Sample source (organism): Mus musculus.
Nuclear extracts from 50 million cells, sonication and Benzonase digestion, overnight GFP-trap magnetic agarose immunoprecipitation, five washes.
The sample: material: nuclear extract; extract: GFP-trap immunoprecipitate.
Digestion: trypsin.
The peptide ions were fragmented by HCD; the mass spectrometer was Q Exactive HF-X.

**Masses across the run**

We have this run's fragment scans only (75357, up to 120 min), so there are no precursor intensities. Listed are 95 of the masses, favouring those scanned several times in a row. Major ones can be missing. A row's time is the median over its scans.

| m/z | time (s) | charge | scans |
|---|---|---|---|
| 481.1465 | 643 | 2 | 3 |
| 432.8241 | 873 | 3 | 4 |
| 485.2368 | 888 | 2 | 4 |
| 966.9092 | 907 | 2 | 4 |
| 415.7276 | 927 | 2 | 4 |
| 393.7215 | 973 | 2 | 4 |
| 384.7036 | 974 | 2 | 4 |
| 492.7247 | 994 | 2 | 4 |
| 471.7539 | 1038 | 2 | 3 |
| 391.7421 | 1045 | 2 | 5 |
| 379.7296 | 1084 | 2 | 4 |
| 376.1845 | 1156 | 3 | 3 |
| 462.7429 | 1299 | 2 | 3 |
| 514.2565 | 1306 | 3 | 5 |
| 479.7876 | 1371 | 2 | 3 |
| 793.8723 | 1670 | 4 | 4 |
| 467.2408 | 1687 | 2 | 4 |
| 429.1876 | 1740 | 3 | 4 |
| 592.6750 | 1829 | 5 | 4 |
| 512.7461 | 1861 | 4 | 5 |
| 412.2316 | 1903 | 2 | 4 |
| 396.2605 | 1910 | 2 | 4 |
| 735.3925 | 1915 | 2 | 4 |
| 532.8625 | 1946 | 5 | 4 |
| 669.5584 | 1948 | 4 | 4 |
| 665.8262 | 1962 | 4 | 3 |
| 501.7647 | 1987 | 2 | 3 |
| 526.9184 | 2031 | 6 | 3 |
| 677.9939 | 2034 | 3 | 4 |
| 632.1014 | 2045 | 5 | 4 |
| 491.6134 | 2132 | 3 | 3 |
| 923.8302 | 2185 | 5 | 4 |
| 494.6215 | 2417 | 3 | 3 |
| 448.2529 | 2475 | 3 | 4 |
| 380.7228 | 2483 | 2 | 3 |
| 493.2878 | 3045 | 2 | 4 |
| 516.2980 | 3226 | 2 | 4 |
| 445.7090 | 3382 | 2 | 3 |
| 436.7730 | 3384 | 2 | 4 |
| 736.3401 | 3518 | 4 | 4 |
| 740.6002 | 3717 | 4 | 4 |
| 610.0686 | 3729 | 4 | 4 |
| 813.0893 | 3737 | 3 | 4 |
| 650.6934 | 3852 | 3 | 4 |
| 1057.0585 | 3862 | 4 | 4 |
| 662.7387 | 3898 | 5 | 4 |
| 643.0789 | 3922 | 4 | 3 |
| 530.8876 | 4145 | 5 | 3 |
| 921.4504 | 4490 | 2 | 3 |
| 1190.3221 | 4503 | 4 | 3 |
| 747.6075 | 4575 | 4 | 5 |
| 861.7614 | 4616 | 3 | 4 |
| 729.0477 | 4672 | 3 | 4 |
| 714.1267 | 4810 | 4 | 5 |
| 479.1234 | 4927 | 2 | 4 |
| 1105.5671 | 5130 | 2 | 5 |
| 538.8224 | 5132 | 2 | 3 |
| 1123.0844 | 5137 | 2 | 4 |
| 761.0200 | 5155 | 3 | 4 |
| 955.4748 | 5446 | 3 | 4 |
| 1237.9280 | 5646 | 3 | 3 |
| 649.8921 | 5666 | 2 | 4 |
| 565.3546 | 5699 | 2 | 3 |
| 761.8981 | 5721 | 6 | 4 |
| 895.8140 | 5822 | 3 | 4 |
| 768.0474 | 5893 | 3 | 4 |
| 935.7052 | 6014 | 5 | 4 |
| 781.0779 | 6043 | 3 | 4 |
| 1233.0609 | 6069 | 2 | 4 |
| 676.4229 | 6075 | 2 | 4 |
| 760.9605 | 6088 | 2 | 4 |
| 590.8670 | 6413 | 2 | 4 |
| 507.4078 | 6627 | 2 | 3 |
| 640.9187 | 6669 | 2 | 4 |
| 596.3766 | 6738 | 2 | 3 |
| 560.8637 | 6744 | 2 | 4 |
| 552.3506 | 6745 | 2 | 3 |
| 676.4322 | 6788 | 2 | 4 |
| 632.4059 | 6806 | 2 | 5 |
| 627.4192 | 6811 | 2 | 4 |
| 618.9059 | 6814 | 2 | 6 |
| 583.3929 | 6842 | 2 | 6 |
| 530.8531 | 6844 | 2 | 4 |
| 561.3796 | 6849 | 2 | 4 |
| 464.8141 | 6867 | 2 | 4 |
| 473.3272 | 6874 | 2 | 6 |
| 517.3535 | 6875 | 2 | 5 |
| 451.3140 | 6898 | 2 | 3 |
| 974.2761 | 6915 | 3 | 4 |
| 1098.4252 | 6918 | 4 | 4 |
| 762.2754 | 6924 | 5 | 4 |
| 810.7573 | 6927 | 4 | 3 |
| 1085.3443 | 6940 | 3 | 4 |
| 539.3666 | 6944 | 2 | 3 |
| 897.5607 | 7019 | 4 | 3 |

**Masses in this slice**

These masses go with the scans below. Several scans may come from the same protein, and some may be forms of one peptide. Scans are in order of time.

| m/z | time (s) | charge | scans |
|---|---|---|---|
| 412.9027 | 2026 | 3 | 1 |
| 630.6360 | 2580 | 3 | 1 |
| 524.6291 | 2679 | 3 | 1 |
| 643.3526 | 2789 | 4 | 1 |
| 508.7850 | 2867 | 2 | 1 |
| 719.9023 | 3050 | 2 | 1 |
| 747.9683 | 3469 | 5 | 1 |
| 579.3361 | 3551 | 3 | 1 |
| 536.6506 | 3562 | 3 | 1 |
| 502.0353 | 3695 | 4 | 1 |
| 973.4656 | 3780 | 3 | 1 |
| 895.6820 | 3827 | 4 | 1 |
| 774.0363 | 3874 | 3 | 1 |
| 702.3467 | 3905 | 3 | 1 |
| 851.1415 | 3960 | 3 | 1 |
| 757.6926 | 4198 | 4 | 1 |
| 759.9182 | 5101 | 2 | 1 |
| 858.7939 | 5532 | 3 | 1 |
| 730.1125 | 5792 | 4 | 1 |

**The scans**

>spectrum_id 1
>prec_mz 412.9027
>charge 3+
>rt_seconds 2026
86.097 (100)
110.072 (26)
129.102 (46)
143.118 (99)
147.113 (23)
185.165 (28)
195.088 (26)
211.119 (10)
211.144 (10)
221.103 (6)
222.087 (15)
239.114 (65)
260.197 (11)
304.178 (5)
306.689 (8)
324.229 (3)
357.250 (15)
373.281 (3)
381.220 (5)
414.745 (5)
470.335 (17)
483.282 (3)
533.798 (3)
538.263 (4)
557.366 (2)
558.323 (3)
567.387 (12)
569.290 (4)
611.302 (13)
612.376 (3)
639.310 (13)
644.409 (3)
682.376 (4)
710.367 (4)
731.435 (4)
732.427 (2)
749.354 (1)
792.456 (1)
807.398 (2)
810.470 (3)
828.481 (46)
Marked peaks:
147.113: y1
260.197: y2
373.281: y3
470.335: y4
557.366: y5
731.435: y7
828.481: y8
414.745: y8(2+)
533.798: y10(2+)
129.102: y1-H2O
810.470: y8-H2O
749.354: b8-H2O
143.118: a2
211.119: int(TH-CO)
211.144: int(PL)
221.103: int(TH-H2O)
239.114: int(TH)
324.229: int(PLL)
569.290: int(PSSSPL)
86.097: imm L/I
110.072: imm H
Potential peptides:
* GLTHPSSSPLLK (99%)
From: Widely-interspaced zinc finger motifs (Wiz, F6ZBR8)

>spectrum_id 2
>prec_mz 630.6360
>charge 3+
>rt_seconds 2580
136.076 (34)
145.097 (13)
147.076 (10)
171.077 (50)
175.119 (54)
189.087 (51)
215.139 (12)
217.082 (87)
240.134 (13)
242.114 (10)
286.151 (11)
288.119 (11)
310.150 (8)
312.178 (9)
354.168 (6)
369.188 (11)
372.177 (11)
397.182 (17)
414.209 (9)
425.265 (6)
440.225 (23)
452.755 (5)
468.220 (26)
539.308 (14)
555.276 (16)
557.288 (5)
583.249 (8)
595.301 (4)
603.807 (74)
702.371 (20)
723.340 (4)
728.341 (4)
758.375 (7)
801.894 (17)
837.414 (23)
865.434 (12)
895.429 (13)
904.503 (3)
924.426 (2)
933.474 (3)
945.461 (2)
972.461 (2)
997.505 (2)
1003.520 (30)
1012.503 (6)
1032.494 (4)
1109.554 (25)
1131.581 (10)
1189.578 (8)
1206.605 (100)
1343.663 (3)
Marked peaks:
175.119: y1
312.178: y2
425.265: y3
539.308: y4
702.371: y5
865.434: y6
1012.503: y7
1109.554: y8
555.276: y8(2+)
1206.605: y9
603.807: y9(2+)
1343.663: y10
758.375: y12(2+)
801.894: y13(2+)
837.414: y14(2+)
217.082: b2
288.119: b3
1189.578: y9-NH3
189.087: a2
310.150: int(TAH)
397.182: int(STAH)
136.076: imm Y
Potential peptides:
* TDASTAHPPFYYNIHR (99%)
From: tRNA (guanine(27)-N(2))-dimethyltransferase (Trmt1l, A2RSY6)

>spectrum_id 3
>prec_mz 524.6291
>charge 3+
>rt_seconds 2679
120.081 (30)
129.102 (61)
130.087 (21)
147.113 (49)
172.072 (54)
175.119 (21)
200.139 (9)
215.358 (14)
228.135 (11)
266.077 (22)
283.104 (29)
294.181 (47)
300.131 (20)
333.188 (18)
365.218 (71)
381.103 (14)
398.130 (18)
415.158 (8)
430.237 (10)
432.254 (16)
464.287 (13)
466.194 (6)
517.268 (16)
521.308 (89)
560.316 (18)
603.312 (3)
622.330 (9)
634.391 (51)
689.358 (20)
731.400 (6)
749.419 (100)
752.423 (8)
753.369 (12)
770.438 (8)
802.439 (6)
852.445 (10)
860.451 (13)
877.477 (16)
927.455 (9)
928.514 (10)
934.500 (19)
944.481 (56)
Marked peaks:
175.119: y1
333.188: y3
432.254: y4
560.316: y5
689.358: y6
802.439: y7
622.330: y12(2+)
770.438: b8
752.423: b8-H2O
Potential peptides:
* KSLPVSGTLEQVASR (90%)
From: Widely-interspaced zinc finger motifs (Wiz, F6ZBR8)

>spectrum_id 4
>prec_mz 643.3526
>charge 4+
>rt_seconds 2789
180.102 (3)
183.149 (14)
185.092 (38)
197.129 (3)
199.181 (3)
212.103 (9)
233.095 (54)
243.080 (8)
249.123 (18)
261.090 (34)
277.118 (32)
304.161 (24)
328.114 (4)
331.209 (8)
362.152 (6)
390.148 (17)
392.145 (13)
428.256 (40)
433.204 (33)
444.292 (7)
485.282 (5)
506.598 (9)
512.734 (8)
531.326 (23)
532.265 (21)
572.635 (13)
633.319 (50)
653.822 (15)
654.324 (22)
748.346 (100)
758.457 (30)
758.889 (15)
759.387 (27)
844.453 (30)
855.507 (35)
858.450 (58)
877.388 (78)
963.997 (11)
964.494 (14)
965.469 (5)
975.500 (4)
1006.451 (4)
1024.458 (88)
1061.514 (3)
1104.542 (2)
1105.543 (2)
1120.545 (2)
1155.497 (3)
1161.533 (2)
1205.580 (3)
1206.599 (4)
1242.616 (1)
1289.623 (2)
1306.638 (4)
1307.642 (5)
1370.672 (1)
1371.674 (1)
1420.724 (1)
Marked peaks:
331.209: y3
444.292: y4
531.326: y5
758.457: y8
855.507: y9
428.256: y9(2+)
858.450: b17(2+)
572.635: b17(3+)
963.997: b20(2+)
212.103: int(PGG)
964.494: b20(2+) M+1
Potential peptides:
* SAGHGRDSDKRPPLGLAPGGLSLVGR (60%)
From: Widely-interspaced zinc finger motifs (Wiz, F6ZBR8), if the peptide is right
Further peaks fit a co-eluting peptide: EMFEDTVEER (2+, m/z 642.77): b2 261.090, y2 304.161, y3 433.204, y5 633.319, y6 748.346, y7 877.388, y8 1024.458, y9 1155.497

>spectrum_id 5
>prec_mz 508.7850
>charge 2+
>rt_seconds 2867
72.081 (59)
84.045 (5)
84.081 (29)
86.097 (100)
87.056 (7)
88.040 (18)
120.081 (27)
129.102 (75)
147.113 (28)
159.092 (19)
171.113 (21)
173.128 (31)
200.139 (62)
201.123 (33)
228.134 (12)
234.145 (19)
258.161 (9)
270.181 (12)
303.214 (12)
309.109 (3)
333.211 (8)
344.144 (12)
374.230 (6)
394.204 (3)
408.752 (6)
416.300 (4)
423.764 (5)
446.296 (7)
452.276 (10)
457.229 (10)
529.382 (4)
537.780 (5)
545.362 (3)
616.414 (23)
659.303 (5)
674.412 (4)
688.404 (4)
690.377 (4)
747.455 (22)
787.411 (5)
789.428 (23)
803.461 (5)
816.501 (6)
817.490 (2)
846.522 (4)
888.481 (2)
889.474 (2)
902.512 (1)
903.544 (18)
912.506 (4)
Marked peaks:
147.113: y1
234.145: y2
333.211: y3
446.296: y4
545.362: y5
674.412: y6
789.428: y7
902.512: y8
228.134: b2
129.102: y1-H2O
87.056: a1
200.139: a2
344.144: int(DEV)
457.229: int(LDEV)
72.081: imm V
84.045: imm E-H2O
84.081: imm K-NH3
86.097: imm L/I
88.040: imm D
Potential peptides:
* NLDEVLVSK (99%)
From: a variant or close relative of Reduced expression 2 (Rex2, A2AWF2)
Further peaks fit a co-eluting peptide: IGVMSLIRK (2+, m/z 508.82): b2 171.113, b3 270.181, y2 303.214, y3 416.300, y4 529.382, y5 616.414, y6 747.455, y7 846.522, y8 903.544

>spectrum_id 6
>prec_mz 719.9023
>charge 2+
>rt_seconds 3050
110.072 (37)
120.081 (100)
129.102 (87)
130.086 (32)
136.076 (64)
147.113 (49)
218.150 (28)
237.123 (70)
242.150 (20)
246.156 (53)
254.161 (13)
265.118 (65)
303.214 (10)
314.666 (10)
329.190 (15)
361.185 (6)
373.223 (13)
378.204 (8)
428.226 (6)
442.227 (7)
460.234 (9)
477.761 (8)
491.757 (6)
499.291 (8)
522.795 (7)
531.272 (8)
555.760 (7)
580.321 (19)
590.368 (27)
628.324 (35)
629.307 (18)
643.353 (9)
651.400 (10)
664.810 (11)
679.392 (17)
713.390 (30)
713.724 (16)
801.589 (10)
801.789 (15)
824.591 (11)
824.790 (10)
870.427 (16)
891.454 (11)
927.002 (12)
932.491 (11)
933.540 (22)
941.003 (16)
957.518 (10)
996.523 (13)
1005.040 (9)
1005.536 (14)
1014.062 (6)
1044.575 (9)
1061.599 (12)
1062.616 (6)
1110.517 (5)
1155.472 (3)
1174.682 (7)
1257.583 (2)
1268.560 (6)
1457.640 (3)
Marked peaks:
147.113: y1
218.150: y2
590.368: y5
933.540: y8
1061.599: y9
1174.682: y10
265.118: b2
378.204: b3
129.102: y1-H2O
130.086: y1-NH3
1044.575: y9-NH3
522.795: y9-NH3(2+)
237.123: a2
242.150: int(IQ)
373.223: int(PFK)
120.081: imm F
136.076: imm Y
Potential peptides:
* TYIQTELPFKAK (99%)
From: Widely-interspaced zinc finger motifs (Wiz, F6ZBR8)

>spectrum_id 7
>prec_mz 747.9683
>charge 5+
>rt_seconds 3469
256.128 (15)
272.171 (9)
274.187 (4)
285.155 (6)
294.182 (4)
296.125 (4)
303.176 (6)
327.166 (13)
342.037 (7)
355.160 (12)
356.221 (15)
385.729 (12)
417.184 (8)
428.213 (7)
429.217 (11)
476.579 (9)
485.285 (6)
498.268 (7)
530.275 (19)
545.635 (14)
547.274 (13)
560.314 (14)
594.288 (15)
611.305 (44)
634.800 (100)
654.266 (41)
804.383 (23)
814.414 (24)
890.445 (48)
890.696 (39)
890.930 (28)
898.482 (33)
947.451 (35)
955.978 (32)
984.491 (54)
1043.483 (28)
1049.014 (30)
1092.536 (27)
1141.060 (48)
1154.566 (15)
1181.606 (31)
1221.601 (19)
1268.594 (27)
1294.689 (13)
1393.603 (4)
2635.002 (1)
Marked peaks:
560.314: y5
385.729: y7(2+)
814.414: y15(2+)
955.978: y17(2+)
984.491: y18(2+)
1049.014: y19(2+)
1092.536: y20(2+)
1141.060: y21(2+)
530.275: b4
898.482: b8
1221.601: b11
611.305: b11(2+)
547.274: b15(3+)
256.128: int(PGT)
Potential peptides:
* REMLPGTLHGEPHPSEGPWGTPREDMAPLNLSAR (90%)
From: Widely-interspaced zinc finger motifs (Wiz, F6ZBR8)

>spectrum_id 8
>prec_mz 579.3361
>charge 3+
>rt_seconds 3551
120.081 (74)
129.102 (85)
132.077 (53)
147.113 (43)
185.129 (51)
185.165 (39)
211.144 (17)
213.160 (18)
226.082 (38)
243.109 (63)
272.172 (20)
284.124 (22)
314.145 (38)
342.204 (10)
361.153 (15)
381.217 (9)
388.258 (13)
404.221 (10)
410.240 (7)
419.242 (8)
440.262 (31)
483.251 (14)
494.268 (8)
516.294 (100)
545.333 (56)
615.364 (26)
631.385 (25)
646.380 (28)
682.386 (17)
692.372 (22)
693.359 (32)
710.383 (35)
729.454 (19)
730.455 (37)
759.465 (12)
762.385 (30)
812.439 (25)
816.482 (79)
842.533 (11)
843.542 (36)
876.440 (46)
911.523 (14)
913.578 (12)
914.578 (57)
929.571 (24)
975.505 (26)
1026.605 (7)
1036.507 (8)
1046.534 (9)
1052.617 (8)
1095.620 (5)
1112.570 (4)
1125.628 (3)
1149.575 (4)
Marked peaks:
147.113: y1
545.333: y5
646.380: y6
759.465: y7
816.482: y8
929.571: y9
1026.605: y10
710.383: b7
404.221: b8(2+)
129.102: y1-H2O
120.081: b2-H2O(2+)
410.240: b4-NH3
692.372: b7-H2O
693.359: b7-NH3
682.386: a7
284.124: int(PDA)
Potential peptides:
* QKGLPDAPLGLTPSLTK (90%)
From: Widely-interspaced zinc finger motifs (Wiz, F6ZBR8)
Further peaks fit a co-eluting peptide: NQALVELLQK (2+, m/z 578.34): b2 243.109, b3 314.145, y3 388.258, y6 729.454, y7 842.533, y8 913.578

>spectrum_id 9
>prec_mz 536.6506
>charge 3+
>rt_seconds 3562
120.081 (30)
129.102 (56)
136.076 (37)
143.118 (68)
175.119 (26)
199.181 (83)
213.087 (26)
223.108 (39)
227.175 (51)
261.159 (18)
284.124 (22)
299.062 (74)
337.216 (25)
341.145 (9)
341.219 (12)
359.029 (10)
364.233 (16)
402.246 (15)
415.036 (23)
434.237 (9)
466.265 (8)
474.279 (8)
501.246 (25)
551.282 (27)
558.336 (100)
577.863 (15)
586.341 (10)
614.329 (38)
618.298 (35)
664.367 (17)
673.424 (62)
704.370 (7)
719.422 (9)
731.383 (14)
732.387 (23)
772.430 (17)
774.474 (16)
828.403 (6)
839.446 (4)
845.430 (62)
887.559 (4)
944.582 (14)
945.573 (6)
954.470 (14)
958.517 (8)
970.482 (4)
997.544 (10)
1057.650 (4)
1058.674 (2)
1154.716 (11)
Marked peaks:
673.424: y6
337.216: y6(2+)
774.474: y7
887.559: y8
944.582: y9
1057.650: y10
1154.716: y11
577.863: y11(2+)
719.422: y14(2+)
551.282: b6
664.367: b7
129.102: y1-H2O
143.118: a2
284.124: int(PDA)
Potential peptides:
* GLPDAPLGLTPSLTKK (90%)
From: Widely-interspaced zinc finger motifs (Wiz, F6ZBR8)

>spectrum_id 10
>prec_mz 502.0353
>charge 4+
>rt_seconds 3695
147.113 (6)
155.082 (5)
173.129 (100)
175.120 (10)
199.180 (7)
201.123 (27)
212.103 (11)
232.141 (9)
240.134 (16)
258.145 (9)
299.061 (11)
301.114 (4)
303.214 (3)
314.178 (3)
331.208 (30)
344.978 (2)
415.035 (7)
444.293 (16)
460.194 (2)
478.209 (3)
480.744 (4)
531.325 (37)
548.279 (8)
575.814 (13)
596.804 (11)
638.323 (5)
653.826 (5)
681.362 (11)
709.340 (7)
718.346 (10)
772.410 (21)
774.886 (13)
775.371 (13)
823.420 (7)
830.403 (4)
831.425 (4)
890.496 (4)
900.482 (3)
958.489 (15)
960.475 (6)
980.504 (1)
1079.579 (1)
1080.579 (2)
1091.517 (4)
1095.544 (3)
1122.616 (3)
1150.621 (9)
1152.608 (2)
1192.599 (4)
Marked peaks:
175.120: y1
232.141: y2
331.208: y3
444.293: y4
531.325: y5
1079.579: b10
1150.621: b11
575.814: b11(2+)
681.362: b14(2+)
314.178: y3-NH3
772.410: b16-H2O(2+)
212.103: int(PGG)
Potential peptides:
* DSDKRPPLGLAPGGLSLVGR (90%)
From: Widely-interspaced zinc finger motifs (Wiz, F6ZBR8)
Further peaks fit a co-eluting peptide: SIGSLLENPHWGPWERK (4+, m/z 502.26): y1 147.113, b2 201.123, b3 258.145, y2 303.214, y7 958.489, y8 1095.544, y9 1192.599

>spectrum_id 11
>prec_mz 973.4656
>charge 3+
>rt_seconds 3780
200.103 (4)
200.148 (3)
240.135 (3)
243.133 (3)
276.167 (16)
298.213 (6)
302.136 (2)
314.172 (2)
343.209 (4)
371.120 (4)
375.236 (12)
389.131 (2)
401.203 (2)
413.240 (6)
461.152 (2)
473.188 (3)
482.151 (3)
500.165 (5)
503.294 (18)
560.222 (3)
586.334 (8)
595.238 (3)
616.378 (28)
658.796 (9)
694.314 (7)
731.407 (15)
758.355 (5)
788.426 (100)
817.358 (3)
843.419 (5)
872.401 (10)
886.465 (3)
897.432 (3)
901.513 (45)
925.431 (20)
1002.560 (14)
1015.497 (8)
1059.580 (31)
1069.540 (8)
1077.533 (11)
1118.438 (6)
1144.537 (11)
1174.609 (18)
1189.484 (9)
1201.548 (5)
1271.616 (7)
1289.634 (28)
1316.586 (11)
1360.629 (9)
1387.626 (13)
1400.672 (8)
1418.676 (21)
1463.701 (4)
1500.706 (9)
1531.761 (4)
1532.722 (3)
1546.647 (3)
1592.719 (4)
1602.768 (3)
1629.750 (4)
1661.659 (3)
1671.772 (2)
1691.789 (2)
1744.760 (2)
Marked peaks:
276.167: y2
375.236: y3
503.294: y4
616.378: y5
731.407: y6
788.426: y7
901.513: y8
1002.560: y9
1059.580: y10
1174.609: y11
1289.634: y12
1418.676: y13
1531.761: y14
1360.629: y25(2+)
298.213: b3
413.240: b4
758.355: b7
1015.497: b9
1144.537: b10
1316.586: b12
658.796: b12(2+)
1387.626: b13
694.314: b13(2+)
1500.706: b14
1629.750: b15
1271.616: y12-H2O
1400.672: y13-H2O
243.133: int(LE)
302.136: int(VDS)
314.172: int(VVD)
389.131: int(DDGT)
401.203: int(VVDS)
461.152: int(DSEE)
473.188: int(LEDD)
Potential peptides:
* VVVDSEEKEEGDALEDDGTLGDIQVTR (99%)
From: tRNA (guanine(27)-N(2))-dimethyltransferase (Trmt1l, A2RSY6)

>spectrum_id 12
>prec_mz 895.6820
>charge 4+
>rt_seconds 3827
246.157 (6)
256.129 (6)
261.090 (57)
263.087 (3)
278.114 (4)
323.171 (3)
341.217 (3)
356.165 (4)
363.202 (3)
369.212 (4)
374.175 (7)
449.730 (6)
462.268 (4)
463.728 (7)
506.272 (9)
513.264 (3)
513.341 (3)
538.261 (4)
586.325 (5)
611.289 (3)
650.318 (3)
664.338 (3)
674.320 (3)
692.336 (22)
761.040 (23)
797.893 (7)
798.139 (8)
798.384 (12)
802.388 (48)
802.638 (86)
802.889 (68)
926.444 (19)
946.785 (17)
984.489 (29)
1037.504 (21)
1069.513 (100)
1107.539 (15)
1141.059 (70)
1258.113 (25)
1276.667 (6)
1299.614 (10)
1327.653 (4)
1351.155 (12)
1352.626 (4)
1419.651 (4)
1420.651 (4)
Relative to scan 7, the neutral mass is about 156.11 Da lighter. The peaks in common include scan 7's y18(2+) and y21(2+). Shifted by that mass: that scan's b4 to 374.175 (b3 here).
Marked peaks:
246.157: y2
984.489: y18(2+)
1141.059: y21(2+)
761.040: y21(3+)
1258.113: y23(2+)
1351.155: y25(2+)
946.785: y26(3+)
1069.513: y30(3+)
802.388: y30(4+)
261.090: b2
374.175: b3
1299.614: b12
650.318: b12(2+)
538.261: b15(3+)
356.165: b3-H2O
611.289: b6-H2O
256.129: int(PGT)
341.217: int(LNL)
369.212: int(LPGT)
506.272: int(PGTLH)
802.638: y30(4+) M+1
802.889: y30(4+) M+2
Potential peptides:
* EMLPGTLHGEPHPSEGPWGTPREDMAPLNLSAR (90%)
From: Widely-interspaced zinc finger motifs (Wiz, F6ZBR8)

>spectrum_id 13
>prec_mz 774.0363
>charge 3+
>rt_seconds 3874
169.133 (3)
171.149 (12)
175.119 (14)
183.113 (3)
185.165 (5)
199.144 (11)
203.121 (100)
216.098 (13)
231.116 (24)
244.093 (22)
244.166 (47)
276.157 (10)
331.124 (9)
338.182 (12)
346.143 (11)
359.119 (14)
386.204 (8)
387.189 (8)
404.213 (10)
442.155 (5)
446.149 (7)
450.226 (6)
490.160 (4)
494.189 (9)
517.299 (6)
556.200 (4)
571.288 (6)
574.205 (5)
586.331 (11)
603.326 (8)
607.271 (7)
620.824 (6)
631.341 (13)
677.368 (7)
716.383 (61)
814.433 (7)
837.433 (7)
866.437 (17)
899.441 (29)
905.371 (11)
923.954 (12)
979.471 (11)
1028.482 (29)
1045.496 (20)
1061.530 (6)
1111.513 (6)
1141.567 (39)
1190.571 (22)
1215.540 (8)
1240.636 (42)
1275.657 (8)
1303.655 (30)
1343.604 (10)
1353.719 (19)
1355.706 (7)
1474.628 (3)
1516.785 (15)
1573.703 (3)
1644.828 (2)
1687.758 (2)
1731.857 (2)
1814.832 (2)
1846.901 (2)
Marked peaks:
276.157: y2
404.213: y3
517.299: y4
631.341: y5
899.441: y7
450.226: y7(2+)
1028.482: y8
1141.567: y9
571.288: y9(2+)
1240.636: y10
620.824: y10(2+)
1353.719: y11
677.368: y11(2+)
1516.785: y12
1644.828: y13
866.437: y14(2+)
1846.901: y15
923.954: y15(2+)
1045.496: y17(2+)
231.116: b2
346.143: b3
386.204: y3-H2O
387.189: y3-NH3
979.471: y16-NH3(2+)
203.121: a2
216.098: int(SQ)
244.093: int(DQ)
331.124: int(QDS)
359.119: int(DQD)
446.149: int(DQDS)
490.160: int(MDQD)
494.189: int(DSQY)
Potential peptides:
* VMDQDSQYIVLEHMNIQEK (99%)
From: Uncharacterized protein (Q5U4H1)

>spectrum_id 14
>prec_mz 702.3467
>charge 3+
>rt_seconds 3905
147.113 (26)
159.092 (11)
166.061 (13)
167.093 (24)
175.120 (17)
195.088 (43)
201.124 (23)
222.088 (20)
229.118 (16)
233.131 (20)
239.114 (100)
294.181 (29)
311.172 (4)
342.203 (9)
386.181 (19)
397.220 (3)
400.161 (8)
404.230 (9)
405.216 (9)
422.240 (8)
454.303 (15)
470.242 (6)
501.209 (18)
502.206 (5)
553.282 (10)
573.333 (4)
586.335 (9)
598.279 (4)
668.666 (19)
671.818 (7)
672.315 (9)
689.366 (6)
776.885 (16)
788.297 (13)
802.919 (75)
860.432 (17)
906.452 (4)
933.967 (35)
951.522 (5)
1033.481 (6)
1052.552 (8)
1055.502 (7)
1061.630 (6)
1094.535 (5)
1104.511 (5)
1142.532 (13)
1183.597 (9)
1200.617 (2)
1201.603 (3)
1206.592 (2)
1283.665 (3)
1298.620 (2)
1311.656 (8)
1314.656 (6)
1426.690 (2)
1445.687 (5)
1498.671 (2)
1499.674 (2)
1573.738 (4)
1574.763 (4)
Marked peaks:
147.113: y1
294.181: y2
422.240: y3
553.282: y4
802.919: y14(2+)
860.432: y15(2+)
933.967: y16(2+)
668.666: y17(3+)
239.114: b2
386.181: b3
501.209: b4
1055.502: b9
671.818: b12(2+)
776.885: b14(2+)
404.230: y3-H2O
405.216: y3-NH3
400.161: int(HFD)
470.242: int(PLMQ)
672.315: b12(2+) M+1
Potential peptides:
* THFDPMGIRTDAPLMQFK (99%)
From: tRNA (guanine(27)-N(2))-dimethyltransferase (Trmt1l, A2RSY6)

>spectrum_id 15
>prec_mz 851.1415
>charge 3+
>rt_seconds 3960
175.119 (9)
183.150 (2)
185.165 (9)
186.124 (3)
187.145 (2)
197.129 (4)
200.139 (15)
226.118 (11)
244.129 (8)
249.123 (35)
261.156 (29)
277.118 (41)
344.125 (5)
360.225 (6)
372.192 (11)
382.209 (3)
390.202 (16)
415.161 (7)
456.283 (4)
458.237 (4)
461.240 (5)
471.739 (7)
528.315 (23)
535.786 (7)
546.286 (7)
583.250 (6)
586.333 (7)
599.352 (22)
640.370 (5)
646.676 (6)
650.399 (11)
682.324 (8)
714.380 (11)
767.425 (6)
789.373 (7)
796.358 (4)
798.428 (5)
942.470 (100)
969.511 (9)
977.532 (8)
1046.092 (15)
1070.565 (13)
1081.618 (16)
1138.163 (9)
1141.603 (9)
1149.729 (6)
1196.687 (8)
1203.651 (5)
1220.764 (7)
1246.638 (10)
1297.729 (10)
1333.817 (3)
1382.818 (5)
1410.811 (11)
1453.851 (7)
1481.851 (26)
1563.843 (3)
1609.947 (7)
Marked peaks:
261.156: y2
360.225: y3
528.315: y5
599.352: y6
714.380: y7
942.470: y9
471.739: y9(2+)
1070.565: y10
535.786: y10(2+)
1141.603: y11
1046.092: y21(2+)
1081.618: y22(2+)
1138.163: y23(2+)
277.118: b2
390.202: b3
461.240: b4
1196.687: b12
1297.729: b13
1410.811: b14
1481.851: b15
1609.947: b16
244.129: y2-NH3
372.192: b3-H2O
798.428: b8-H2O
249.123: a2
1382.818: a14
1453.851: a15
200.139: int(AK)
344.125: int(PMD)
382.209: int(PAVN)
Potential peptides:
* EFLAGAARPGLLTLAKPMDAPAVNK (99%)
From: Widely-interspaced zinc finger motifs (Wiz, F6ZBR8)

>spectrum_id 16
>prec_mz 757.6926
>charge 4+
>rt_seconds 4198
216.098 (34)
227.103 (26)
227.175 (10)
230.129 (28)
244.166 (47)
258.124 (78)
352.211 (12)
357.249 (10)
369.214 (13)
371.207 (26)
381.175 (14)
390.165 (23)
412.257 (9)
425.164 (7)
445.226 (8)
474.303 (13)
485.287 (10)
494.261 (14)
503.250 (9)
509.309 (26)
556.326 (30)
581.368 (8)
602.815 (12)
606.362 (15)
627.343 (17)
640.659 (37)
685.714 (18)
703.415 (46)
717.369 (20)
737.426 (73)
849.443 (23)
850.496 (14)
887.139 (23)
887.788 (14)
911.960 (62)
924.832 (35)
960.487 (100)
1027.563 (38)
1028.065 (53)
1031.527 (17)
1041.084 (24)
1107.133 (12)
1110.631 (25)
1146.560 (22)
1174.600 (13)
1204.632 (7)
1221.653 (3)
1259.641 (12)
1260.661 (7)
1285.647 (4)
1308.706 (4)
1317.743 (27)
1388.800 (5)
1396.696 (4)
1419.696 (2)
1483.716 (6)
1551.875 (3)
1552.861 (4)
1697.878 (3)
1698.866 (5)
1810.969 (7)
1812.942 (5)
Marked peaks:
412.257: y4
509.309: y5
606.362: y6
703.415: y7
352.211: y7(2+)
1551.875: b16-NH3
1041.084: b22-H2O(2+)
Potential peptides:
* LPPGRGALAQLGRPPSASTALSLLPPPPPAK (60%)
From: Widely-interspaced zinc finger motifs (Wiz, F6ZBR8), if the peptide is right

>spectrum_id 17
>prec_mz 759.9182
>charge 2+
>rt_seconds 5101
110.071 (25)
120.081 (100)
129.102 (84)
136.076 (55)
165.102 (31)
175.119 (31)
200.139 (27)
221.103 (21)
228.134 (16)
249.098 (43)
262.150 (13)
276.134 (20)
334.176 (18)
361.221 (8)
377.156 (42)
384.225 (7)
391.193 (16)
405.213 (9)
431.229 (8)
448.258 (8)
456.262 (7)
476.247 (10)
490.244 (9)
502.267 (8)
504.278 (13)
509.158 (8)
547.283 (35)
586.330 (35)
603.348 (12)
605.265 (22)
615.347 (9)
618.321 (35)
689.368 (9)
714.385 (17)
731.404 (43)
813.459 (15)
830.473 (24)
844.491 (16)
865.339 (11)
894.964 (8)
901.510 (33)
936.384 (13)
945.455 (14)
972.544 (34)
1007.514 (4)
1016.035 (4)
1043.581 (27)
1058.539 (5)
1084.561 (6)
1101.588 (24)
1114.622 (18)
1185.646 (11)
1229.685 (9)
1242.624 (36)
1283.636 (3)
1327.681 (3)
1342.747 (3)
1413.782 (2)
Marked peaks:
175.119: y1
262.150: y2
391.193: y3
731.404: y7
830.473: y8
1043.581: y11
1114.622: y12
1185.646: y13
334.176: b3
405.213: b4
476.247: b5
547.283: b6
618.321: b7
689.368: b8
901.510: b10
972.544: b11
714.385: y7-NH3
448.258: a5
228.134: int(AGV)
136.076: imm Y
Potential peptides:
* GLYAAAAAVLAGVESR (99%)
From: 28S rRNA (cytosine-C(5))-methyltransferase (Nsun5, Q8K4F6)

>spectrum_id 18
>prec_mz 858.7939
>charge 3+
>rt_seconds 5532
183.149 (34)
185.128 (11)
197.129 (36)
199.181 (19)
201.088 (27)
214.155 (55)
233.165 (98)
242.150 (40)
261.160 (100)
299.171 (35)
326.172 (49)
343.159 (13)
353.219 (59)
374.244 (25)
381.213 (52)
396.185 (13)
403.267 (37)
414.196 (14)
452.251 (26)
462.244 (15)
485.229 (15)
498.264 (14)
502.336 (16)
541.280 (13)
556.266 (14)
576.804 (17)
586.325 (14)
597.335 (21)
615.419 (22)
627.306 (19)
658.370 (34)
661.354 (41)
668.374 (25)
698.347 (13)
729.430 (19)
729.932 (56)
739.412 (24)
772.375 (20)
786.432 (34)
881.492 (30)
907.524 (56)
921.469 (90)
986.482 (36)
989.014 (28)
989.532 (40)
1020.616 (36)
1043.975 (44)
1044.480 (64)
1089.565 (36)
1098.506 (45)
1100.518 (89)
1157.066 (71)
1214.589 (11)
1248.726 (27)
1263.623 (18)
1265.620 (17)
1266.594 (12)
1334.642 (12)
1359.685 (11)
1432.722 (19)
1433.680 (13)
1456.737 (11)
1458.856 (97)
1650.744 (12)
Marked peaks:
403.267: y3
502.336: y4
615.419: y5
907.524: y7
1020.616: y8
1248.726: y10
1458.856: y12
729.932: y12(2+)
242.150: b2
299.171: b3
381.213: b4-NH3
452.251: b5-NH3
1098.506: b12-H2O
214.155: a2
326.172: int(PID)
Potential peptides:
* QLGVAESESSGAPIDLLYELVKQK (90%)
From: Widely-interspaced zinc finger motifs (Wiz, F6ZBR8)

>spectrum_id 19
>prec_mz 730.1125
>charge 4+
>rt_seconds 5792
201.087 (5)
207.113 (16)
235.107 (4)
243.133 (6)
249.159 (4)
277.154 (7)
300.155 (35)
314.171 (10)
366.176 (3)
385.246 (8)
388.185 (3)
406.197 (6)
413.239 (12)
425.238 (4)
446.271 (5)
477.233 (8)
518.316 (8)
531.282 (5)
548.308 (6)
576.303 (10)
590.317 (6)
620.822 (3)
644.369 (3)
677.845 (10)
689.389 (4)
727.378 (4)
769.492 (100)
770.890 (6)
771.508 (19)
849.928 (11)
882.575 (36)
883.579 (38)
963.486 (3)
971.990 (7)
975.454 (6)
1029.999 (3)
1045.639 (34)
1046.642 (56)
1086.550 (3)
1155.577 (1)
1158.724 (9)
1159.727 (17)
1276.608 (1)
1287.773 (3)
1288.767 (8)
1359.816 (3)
Marked peaks:
425.238: y7(2+)
620.822: y10(2+)
677.845: y11(2+)
727.378: y12(2+)
770.890: y13(2+)
849.928: y15(2+)
971.990: y17(2+)
235.107: b2
975.454: b8
1276.608: b11
207.113: a2
Potential peptides:
* SFDFIHLDPFGTSVNYLDSAFRNVR (90%)
From: tRNA (guanine(27)-N(2))-dimethyltransferase (Trmt1l, A2RSY6)
Further peaks fit a co-eluting peptide: VAELYLPLLSLAR (2+, m/z 729.44): b3 300.155, b4 413.239, y4 446.271, b5 576.303, b6 689.389, y7 769.492, y8 882.575, y9 1045.639, y10 1158.724

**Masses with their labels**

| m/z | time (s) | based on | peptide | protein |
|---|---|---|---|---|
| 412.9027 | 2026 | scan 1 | GLTHPSSSPLLK | Wiz |
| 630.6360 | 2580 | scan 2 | TDASTAHPPFYYNIHR | Trmt1l |
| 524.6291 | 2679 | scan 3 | KSLPVSGTLEQVASR | Wiz |
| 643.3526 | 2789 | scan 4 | SAGHGRDSDKRPPLGLAPGGLSLVGR (uncertain) | Wiz, if the peptide is right |
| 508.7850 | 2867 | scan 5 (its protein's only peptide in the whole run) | NLDEVLVSK | a variant or close relative of Rex2 (rests on one peptide) |
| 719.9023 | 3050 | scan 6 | TYIQTELPFKAK | Wiz |
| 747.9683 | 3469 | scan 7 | REMLPGTLHGEPHPSEGPWGTPREDMAPLNLSAR | Wiz |
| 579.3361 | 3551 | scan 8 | QKGLPDAPLGLTPSLTK | Wiz |
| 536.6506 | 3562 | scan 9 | GLPDAPLGLTPSLTKK | Wiz |
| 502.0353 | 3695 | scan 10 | DSDKRPPLGLAPGGLSLVGR | Wiz |
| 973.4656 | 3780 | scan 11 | VVVDSEEKEEGDALEDDGTLGDIQVTR | Trmt1l |
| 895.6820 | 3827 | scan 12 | EMLPGTLHGEPHPSEGPWGTPREDMAPLNLSAR | Wiz |
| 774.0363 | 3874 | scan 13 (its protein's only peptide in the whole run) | VMDQDSQYIVLEHMNIQEK | Uncharacterized protein (Q5U4H1) (rests on one peptide) |
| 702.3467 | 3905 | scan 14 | THFDPMGIRTDAPLMQFK | Trmt1l |
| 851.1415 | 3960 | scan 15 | EFLAGAARPGLLTLAKPMDAPAVNK | Wiz |
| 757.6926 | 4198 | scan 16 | LPPGRGALAQLGRPPSASTALSLLPPPPPAK (uncertain) | Wiz, if the peptide is right |
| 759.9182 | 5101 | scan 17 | GLYAAAAAVLAGVESR | Nsun5 |
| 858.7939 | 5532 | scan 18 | QLGVAESESSGAPIDLLYELVKQK | Wiz |
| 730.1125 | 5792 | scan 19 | SFDFIHLDPFGTSVNYLDSAFRNVR | Trmt1l |

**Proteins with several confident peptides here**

- Scans 1, 3, 6, 7, 8, 9, 10, 12, 15 and 18: 10 peptides of Widely-interspaced zinc finger motifs (Wiz, F6ZBR8). These scans cover residues 108-122, 173-212, 218-242, 254-265, 595-628, 781-792 and 882-901 of its 1059 residues. Scans 4 and 16 may belong here too.
- Scans 2, 11, 14 and 19: 4 peptides of tRNA (guanine(27)-N(2))-dimethyltransferase (Trmt1l, A2RSY6). These scans cover residues 324-350, 361-385, 620-635 and 663-680 of its 728 residues.